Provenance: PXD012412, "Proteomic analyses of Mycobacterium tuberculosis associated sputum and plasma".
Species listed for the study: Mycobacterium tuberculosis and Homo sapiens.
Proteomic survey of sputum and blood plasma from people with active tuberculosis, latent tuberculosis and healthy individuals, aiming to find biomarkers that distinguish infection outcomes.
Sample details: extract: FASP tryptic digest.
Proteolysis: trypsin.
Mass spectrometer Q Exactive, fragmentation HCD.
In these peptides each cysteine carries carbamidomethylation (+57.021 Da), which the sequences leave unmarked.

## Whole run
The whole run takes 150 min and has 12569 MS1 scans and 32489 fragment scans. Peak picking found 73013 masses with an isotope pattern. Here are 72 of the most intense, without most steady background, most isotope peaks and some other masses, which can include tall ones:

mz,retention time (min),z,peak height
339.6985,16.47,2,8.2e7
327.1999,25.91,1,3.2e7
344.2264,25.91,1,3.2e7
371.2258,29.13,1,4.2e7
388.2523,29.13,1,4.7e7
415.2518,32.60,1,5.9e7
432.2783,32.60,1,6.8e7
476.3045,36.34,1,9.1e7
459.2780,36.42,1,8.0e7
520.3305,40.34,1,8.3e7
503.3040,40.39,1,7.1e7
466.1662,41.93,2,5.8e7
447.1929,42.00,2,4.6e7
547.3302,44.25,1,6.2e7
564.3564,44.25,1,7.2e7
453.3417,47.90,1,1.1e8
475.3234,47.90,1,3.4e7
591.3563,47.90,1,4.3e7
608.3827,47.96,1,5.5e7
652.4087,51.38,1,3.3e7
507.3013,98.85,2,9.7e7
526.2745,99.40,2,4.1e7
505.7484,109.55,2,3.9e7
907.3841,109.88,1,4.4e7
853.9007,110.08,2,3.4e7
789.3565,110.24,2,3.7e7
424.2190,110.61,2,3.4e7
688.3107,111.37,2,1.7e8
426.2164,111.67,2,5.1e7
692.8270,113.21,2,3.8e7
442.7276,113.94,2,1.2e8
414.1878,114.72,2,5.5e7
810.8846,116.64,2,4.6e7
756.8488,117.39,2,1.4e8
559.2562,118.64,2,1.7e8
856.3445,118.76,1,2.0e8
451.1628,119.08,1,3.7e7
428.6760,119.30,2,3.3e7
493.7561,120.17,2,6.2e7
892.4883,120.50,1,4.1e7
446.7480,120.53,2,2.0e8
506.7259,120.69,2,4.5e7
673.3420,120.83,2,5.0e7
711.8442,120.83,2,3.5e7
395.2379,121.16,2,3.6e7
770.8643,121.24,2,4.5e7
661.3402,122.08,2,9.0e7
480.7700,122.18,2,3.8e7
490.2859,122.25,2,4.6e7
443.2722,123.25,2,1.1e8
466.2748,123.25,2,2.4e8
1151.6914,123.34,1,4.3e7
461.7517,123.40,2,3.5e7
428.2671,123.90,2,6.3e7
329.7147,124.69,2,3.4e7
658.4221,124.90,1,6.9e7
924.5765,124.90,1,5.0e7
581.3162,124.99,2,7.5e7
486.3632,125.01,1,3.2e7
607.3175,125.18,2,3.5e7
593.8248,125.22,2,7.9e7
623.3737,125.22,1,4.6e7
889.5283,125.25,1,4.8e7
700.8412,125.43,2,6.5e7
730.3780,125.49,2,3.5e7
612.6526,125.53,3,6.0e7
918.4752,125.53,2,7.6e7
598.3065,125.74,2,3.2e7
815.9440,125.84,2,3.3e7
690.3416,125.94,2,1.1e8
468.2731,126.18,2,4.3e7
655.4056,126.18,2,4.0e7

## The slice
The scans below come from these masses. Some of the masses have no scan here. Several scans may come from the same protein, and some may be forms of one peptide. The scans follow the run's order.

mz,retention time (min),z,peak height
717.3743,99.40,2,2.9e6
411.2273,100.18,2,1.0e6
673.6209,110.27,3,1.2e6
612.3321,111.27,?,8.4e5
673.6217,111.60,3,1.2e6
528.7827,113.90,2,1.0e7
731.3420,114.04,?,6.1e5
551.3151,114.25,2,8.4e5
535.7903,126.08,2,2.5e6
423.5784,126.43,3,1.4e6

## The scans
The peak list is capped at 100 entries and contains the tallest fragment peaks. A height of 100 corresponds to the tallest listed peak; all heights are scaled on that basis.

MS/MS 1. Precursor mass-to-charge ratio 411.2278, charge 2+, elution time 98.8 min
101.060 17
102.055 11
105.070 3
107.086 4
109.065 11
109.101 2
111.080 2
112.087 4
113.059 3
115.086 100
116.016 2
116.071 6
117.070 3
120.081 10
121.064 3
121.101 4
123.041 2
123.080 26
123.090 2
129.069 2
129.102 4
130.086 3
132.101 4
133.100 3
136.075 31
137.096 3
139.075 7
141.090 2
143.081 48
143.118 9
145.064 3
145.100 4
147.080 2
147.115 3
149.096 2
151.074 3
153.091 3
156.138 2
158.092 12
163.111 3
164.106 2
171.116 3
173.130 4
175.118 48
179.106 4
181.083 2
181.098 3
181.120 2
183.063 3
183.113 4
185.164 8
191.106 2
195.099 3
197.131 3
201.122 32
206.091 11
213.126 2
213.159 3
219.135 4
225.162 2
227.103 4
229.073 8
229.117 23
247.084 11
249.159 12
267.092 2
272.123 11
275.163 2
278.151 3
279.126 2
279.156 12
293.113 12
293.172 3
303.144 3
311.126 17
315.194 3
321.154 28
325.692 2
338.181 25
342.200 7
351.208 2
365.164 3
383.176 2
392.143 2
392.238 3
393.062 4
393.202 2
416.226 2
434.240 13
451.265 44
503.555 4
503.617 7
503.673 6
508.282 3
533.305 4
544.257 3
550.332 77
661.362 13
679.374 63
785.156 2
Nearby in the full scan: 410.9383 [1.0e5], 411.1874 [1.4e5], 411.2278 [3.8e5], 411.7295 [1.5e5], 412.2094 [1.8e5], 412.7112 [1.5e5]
Best hit: (carb)-VEAFKGK - 0.70
Protein: Spermatogenesis-associated protein 31D1 (SPATA31D1, Q6ZQQ2), if the peptide is right
Explained peaks:
| m/z | ion |
|---|---|
| 102.055 | imm(E) |
| 115.086 | a1 |
| 120.081 | imm(F) |
| 129.102 | y1-H2O |
| 130.086 | y1-NH3 |
| 143.081 | b1 |
| 272.123 | b2 |
| 533.305 | y5-NH3 |
| 550.332 | y5 |
| 661.362 | y6-H2O |
| 679.374 | y6 |

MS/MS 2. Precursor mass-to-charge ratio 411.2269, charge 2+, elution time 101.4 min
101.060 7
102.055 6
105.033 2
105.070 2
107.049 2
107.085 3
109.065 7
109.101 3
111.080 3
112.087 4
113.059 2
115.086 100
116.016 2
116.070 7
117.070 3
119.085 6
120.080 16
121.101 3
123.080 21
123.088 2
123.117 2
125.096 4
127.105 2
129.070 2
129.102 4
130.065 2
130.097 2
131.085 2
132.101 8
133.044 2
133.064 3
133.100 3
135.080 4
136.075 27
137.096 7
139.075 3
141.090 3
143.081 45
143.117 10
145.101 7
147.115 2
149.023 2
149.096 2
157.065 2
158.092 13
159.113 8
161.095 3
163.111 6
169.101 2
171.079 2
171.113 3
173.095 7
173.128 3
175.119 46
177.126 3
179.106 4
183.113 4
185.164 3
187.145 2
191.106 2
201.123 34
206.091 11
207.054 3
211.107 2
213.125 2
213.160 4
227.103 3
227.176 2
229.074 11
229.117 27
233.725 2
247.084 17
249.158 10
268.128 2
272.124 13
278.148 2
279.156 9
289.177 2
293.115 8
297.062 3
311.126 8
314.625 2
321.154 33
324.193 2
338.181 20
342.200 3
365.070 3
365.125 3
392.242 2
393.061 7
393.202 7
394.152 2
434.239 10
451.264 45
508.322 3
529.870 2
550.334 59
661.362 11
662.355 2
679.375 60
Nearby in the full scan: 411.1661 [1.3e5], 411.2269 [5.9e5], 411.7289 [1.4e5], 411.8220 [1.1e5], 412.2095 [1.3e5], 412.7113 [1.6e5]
Best hit: (carb)-VEAFKGK - 0.35
Protein: Spermatogenesis-associated protein 31D1 (SPATA31D1, Q6ZQQ2), if the peptide is right
Explained peaks:
| m/z | ion |
|---|---|
| 102.055 | imm(E) |
| 115.086 | a1 |
| 120.080 | imm(F) |
| 129.102 | y1-H2O |
| 143.081 | b1 |
| 147.115 | y1 |
| 272.124 | b2 |
| 338.181 | b6++ |
| 550.334 | y5 |
| 661.362 | y6-H2O |
| 662.355 | y6-NH3 |
| 679.375 | y6 |

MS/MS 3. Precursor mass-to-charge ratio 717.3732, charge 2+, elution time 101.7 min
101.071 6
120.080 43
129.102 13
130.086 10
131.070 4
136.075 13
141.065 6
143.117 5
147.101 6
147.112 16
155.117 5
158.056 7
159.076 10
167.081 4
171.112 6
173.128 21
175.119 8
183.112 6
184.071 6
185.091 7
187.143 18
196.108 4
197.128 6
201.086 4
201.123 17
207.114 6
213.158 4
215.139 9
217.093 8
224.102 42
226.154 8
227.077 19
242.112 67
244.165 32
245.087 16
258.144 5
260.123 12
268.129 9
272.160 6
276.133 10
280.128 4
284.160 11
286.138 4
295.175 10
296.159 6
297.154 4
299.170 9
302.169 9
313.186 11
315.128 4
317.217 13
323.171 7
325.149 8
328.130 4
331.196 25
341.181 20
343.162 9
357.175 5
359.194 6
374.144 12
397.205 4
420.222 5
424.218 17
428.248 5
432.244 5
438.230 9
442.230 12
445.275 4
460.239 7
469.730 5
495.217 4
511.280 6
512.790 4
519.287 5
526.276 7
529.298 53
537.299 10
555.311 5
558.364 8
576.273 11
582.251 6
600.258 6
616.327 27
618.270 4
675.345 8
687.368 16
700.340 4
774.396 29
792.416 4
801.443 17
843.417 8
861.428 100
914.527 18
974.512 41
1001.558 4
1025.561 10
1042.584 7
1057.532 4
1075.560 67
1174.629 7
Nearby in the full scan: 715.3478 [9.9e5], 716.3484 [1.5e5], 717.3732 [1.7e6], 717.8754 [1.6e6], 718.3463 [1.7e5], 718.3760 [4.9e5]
Best hit: (carb)-GGSFQLNELQGLK - 0.85
Protein: Lactotransferrin (LTF, P02788)
Explained peaks:
| m/z | ion |
|---|---|
| 101.071 | imm(Q) |
| 120.080 | imm(F) |
| 129.102 | y1-H2O |
| 130.086 | y1-NH3 |
| 147.112 | y1 |
| 158.056 | b2 |
| 217.093 | a3 |
| 227.077 | b3-H2O |
| 245.087 | b3 |
| 317.217 | y3 |
| 374.144 | b4-H2O |
| 428.248 | y4-NH3 |
| 445.275 | y4 |
| 512.790 | y9-H2O++ |
| 558.364 | y5 |
| 801.443 | y7 |
| 914.527 | y8 |
| 1025.561 | y9-NH3 |
| 1042.584 | y9 |

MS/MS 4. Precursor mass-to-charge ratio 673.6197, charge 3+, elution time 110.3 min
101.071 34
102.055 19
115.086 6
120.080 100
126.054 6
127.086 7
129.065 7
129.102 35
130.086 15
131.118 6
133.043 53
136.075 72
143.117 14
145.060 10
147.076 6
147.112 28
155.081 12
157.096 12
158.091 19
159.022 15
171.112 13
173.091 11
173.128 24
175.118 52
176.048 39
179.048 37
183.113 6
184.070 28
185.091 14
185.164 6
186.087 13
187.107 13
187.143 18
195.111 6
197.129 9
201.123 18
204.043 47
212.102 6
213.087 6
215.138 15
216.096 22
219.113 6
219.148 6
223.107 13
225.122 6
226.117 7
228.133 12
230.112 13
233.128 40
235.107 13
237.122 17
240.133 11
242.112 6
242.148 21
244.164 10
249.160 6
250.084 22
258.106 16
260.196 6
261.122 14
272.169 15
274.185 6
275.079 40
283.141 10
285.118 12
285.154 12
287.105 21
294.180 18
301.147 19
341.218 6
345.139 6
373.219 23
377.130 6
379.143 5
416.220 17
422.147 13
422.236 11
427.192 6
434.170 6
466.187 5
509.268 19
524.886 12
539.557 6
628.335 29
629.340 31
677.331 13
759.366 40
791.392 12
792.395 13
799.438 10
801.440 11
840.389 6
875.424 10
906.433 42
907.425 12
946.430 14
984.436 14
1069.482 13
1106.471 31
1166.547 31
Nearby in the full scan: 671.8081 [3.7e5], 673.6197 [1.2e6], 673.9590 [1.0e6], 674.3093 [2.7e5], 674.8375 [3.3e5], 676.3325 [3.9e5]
Best hit: (carb)-CAFSSQEPYFSYSGAFK - 0.90
Protein: Lactotransferrin (LTF, P02788)
Explained peaks:
| m/z | ion |
|---|---|
| 101.071 | imm(Q) |
| 102.055 | imm(E) |
| 120.080 | imm(F) |
| 129.102 | y1-H2O |
| 130.086 | y1-NH3 |
| 133.043 | imm(C(cam)) |
| 136.075 | imm(Y) |
| 147.112 | y1 |
| 176.048 | a1 |
| 183.113 | y3++ |
| 204.043 | b1 |
| 216.096 | internal SGA |
| 275.079 | b2 |
| 294.180 | y2 |
| 345.139 | internal SQE |
| 422.147 | b3 |
| 422.236 | y4 |
| 509.268 | y5 |
| 759.366 | y7 |
| 906.433 | y8 |
| 1069.482 | y9 |
| 1166.547 | y10 |

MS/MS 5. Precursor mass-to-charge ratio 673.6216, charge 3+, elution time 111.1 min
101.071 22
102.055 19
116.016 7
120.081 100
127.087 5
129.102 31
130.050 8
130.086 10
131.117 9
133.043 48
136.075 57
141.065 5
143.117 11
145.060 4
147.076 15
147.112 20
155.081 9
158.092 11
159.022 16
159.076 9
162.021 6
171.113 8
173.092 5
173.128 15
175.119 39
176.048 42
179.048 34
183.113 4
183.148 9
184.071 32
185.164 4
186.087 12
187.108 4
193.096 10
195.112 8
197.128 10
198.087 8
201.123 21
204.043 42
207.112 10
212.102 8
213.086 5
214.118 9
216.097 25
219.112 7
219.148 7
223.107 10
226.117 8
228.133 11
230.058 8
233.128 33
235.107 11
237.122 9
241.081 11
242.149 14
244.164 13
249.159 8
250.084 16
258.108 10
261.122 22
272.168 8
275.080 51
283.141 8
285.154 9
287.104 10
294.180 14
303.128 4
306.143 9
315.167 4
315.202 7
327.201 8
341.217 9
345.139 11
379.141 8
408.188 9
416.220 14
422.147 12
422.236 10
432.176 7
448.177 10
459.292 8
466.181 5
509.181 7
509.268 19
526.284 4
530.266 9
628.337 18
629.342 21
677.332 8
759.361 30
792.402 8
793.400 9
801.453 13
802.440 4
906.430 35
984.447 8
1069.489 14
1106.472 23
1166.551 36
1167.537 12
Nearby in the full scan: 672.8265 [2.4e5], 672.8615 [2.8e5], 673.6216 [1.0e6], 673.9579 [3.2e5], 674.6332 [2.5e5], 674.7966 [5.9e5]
Same precursor as scan 4. Recurring here: scan 4's y2, y3++, y4, y5, y7, y8, y9 and y10.
Best hit: (carb)-CAFSSQEPYFSYSGAFK - 0.90
Protein: Lactotransferrin (LTF, P02788)
Explained peaks:
| m/z | ion |
|---|---|
| 101.071 | imm(Q) |
| 102.055 | imm(E) |
| 120.081 | imm(F) |
| 129.102 | y1-H2O |
| 130.086 | y1-NH3 |
| 133.043 | imm(C(cam)) |
| 136.075 | imm(Y) |
| 147.112 | y1 |
| 176.048 | a1 |
| 183.113 | y3++ |
| 198.087 | internal SGA-H2O |
| 204.043 | b1 |
| 216.097 | internal SGA |
| 275.080 | b2 |
| 294.180 | y2 |
| 303.128 | internal SSQ |
| 306.143 | internal AFS |
| 345.139 | internal SQE |
| 408.188 | internal PYF |
| 422.147 | b3 |
| 422.236 | y4 |
| 509.181 | b4 |
| 509.268 | y5 |
| 759.361 | y7 |
| 906.430 | y8 |
| 1069.489 | y9 |
| 1166.551 | y10 |

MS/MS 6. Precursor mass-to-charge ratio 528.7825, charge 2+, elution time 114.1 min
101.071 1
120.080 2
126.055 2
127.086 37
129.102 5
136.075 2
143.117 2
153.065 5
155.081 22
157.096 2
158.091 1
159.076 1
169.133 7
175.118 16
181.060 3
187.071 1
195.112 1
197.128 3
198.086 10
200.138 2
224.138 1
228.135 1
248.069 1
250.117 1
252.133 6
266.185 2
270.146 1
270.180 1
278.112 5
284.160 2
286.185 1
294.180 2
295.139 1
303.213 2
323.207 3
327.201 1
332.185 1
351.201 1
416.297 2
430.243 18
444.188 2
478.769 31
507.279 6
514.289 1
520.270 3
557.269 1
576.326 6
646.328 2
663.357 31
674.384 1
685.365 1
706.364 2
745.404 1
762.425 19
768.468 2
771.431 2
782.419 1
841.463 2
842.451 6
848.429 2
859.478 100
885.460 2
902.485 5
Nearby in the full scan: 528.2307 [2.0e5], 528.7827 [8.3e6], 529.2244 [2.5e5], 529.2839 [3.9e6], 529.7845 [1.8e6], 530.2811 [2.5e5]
Best hit: (carb)-GPPVSCIKR - 0.85
Protein: Lactotransferrin (LTF, P02788)
Explained peaks:
| m/z | ion |
|---|---|
| 158.091 | y1-NH3 |
| 169.133 | internal PV-CO |
| 175.118 | y1 |
| 195.112 | internal PP |
| 197.128 | internal PV |
| 198.086 | b2 |
| 248.069 | internal SC |
| 284.160 | internal PVS |
| 286.185 | y2-NH3 |
| 294.180 | internal PPV |
| 295.139 | b3 |
| 303.213 | y2 |
| 332.185 | y5++ |
| 416.297 | y3 |
| 430.243 | y7++ |
| 444.188 | internal PVSC |
| 478.769 | y8++ |
| 520.270 | parent-NH3++ |
| 557.269 | internal PVSCI |
| 576.326 | y4 |
| 646.328 | y5-NH3 |
| 663.357 | y5 |
| 685.365 | internal PVSCIK |
| 745.404 | y6-NH3 |
| 762.425 | y6 |
| 841.463 | y7-H2O |
| 842.451 | y7-NH3 |
| 859.478 | y7 |

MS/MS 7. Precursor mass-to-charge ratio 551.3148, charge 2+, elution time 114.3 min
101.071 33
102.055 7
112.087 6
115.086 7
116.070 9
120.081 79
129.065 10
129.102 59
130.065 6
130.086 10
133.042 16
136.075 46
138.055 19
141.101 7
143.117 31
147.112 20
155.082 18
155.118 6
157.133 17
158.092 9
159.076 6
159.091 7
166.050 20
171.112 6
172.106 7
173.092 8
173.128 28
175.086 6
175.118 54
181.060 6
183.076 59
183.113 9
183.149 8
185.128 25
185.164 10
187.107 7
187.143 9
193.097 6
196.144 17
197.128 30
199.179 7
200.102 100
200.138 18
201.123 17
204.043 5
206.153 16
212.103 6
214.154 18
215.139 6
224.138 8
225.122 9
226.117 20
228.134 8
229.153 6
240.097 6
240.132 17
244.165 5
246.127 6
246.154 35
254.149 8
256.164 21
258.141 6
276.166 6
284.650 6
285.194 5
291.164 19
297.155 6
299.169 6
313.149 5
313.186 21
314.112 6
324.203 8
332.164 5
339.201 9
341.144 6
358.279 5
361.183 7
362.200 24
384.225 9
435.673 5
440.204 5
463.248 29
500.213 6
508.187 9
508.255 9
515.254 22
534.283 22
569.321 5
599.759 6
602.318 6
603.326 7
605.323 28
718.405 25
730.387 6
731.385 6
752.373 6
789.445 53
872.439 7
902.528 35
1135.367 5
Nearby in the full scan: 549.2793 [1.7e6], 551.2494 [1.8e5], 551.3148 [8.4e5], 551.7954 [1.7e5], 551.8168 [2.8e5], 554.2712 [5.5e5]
Best hit: QALADQ(deam)KKAK - 0.40
Protein: ATP-dependent RNA helicase DHX8 (DHX8, Q14562), if the peptide is right
Explained peaks:
| m/z | ion |
|---|---|
| 101.071 | a1 |
| 129.102 | y1-H2O |
| 130.086 | y1-NH3 |
| 147.112 | y1 |
| 172.106 | a2 |
| 183.076 | b2-NH3 |
| 200.102 | b2 |
| 200.138 | y2-H2O |
| 201.123 | y2-NH3 |
| 256.164 | internal ALA |
| 285.194 | a3 |
| 313.186 | b3 |
| 384.225 | b4 |
| 718.405 | y6 |
| 789.445 | y7 |
| 902.528 | y8 |

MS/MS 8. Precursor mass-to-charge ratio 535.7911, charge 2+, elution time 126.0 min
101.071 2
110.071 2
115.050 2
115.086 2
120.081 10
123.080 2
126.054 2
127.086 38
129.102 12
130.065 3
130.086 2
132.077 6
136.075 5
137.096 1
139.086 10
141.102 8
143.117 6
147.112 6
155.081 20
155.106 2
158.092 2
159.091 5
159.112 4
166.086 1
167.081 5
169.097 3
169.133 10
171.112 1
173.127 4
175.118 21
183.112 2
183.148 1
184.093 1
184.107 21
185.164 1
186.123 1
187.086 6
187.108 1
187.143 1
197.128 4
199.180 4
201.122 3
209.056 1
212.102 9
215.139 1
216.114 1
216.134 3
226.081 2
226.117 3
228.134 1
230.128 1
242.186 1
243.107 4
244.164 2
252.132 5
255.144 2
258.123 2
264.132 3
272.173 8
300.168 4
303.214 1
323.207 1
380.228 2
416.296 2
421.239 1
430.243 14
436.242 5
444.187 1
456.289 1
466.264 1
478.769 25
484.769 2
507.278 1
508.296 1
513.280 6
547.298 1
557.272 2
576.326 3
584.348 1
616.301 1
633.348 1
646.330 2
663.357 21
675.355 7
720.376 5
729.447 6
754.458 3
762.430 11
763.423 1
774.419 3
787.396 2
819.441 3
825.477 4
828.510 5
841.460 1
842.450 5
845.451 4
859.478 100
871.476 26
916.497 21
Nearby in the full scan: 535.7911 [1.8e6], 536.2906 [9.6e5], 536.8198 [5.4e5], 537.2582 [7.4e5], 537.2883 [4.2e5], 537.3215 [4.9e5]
Best hit: no peptide assigned

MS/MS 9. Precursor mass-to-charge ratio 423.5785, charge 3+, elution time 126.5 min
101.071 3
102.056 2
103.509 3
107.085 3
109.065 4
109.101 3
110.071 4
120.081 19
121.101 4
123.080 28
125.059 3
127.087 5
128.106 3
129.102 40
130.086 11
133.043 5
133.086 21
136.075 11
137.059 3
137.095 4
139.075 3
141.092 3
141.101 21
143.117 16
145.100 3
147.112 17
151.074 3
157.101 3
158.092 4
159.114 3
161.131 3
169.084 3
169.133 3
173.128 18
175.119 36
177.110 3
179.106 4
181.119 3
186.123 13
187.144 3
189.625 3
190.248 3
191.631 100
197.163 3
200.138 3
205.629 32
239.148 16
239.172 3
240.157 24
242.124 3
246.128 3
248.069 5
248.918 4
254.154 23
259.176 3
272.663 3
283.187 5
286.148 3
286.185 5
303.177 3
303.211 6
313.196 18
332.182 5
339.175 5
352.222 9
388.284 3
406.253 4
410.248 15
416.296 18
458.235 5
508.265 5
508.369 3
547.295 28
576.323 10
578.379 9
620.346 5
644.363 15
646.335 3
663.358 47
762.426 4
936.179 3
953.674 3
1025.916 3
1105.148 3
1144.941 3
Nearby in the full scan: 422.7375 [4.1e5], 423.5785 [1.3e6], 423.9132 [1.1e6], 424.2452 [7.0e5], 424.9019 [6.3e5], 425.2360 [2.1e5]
Relative to scan 6, this peptide measures about 212.16 Da heavier. The peaks in common include that scan's y1, y2, y3, y4, y5, y5++ and y6. Shifted by that mass: scan 6's b2 to 410.248 (b4 here).
Best hit: VRGPPVSCIKR - 0.99
Protein: Lactotransferrin (LTF, P02788)
Explained peaks:
| m/z | ion |
|---|---|
| 120.081 | b2-NH3++ |
| 133.043 | imm(C(cam)) |
| 157.101 | b3++ |
| 158.092 | y1-NH3 |
| 175.119 | y1 |
| 200.138 | y3-NH3++ |
| 205.629 | b4++ |
| 239.148 | b2-NH3 |
| 254.154 | b5++ |
| 286.185 | y2-NH3 |
| 303.211 | y2 |
| 313.196 | b3 |
| 332.182 | y5++ |
| 410.248 | b4 |
| 416.296 | y3 |
| 576.323 | y4 |
| 646.335 | y5-NH3 |
| 663.358 | y5 |
| 762.426 | y6 |

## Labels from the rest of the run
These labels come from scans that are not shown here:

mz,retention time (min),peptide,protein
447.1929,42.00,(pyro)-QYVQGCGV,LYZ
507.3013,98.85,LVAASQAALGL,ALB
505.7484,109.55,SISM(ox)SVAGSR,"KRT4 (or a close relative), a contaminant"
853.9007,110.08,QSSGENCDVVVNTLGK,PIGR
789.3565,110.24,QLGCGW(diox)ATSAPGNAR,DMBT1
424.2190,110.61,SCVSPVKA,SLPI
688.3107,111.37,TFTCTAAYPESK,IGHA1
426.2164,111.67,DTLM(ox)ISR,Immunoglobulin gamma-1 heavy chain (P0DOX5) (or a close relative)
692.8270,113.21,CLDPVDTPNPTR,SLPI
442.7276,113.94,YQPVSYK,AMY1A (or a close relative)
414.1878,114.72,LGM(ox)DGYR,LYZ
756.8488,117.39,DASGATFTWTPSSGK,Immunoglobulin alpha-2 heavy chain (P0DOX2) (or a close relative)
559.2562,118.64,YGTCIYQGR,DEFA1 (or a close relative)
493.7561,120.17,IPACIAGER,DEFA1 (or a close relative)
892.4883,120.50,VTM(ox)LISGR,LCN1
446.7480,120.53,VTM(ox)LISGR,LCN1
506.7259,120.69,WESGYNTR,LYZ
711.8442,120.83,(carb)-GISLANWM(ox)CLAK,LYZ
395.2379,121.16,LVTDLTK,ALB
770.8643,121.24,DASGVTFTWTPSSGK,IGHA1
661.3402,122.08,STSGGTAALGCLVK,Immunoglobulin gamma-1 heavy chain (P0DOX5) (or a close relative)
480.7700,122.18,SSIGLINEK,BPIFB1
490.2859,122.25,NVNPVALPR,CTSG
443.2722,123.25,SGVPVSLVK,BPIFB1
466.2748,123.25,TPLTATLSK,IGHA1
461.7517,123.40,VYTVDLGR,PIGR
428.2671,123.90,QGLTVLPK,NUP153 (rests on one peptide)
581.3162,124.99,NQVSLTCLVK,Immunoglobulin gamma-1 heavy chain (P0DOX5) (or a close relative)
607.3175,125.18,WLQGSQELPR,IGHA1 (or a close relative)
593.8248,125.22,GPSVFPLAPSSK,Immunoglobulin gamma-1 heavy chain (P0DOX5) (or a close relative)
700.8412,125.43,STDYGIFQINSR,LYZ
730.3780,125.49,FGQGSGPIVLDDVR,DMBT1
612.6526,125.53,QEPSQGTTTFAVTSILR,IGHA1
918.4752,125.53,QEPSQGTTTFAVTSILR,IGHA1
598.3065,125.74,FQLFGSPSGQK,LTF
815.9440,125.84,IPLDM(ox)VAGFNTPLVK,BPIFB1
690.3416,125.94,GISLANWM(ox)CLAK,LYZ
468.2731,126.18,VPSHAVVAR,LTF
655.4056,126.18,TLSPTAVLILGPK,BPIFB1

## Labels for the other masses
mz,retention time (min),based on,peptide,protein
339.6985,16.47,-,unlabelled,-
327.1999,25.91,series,"probably a PEG-type polymer or detergent, one of a series with steps of C2H4O",-
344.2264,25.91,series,"probably a PEG-type polymer or detergent, one of a series with steps of C2H4O",-
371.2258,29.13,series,"probably a PEG-type polymer or detergent, one of a series with steps of C2H4O",-
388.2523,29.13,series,"probably a PEG-type polymer or detergent, one of a series with steps of C2H4O",-
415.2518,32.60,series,"probably a PEG-type polymer or detergent, one of a series with steps of C2H4O",-
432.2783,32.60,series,"probably a PEG-type polymer or detergent, one of a series with steps of C2H4O",-
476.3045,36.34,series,"probably a PEG-type polymer or detergent, one of a series with steps of C2H4O",-
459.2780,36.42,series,"probably a PEG-type polymer or detergent, one of a series with steps of C2H4O",-
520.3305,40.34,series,"probably a PEG-type polymer or detergent, one of a series with steps of C2H4O",-
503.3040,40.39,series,"probably a PEG-type polymer or detergent, one of a series with steps of C2H4O",-
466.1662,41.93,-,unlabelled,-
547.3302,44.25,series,"probably a PEG-type polymer or detergent, one of a series with steps of C2H4O",-
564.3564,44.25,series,"probably a PEG-type polymer or detergent, one of a series with steps of C2H4O",-
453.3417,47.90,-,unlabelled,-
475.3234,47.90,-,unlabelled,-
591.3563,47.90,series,"probably a PEG-type polymer or detergent, one of a series with steps of C2H4O",-
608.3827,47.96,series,"probably a PEG-type polymer or detergent, one of a series with steps of C2H4O",-
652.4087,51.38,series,"probably a PEG-type polymer or detergent, one of a series with steps of C2H4O",-
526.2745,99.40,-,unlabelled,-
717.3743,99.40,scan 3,(carb)-GGSFQLNELQGLK,LTF
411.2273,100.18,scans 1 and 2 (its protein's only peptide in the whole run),(carb)-VEAFKGK (uncertain),"SPATA31D1, if the peptide is right (rests on one peptide)"
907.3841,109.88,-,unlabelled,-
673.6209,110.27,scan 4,(carb)-CAFSSQEPYFSYSGAFK,LTF
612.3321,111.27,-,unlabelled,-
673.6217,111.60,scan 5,(carb)-CAFSSQEPYFSYSGAFK,LTF
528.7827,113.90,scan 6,(carb)-GPPVSCIKR,LTF
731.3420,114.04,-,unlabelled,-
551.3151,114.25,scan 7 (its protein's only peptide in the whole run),QALADQ(deam)KKAK (only a guess),"DHX8, if the peptide is right (rests on one peptide)"
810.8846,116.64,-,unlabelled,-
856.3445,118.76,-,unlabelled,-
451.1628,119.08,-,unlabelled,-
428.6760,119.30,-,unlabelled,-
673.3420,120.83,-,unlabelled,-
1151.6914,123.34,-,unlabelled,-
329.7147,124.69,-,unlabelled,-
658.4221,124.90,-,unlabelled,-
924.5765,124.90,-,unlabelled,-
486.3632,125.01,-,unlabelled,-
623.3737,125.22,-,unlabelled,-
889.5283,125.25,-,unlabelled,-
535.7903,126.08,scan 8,unlabelled,-
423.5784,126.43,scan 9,VRGPPVSCIKR,LTF

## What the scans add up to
- Scans 3, 4, 5, 6 and 9: 4 peptides of Lactotransferrin (LTF, P02788). These scans cover residues 48-58, 120-132 and 200-216 of its 710 residues.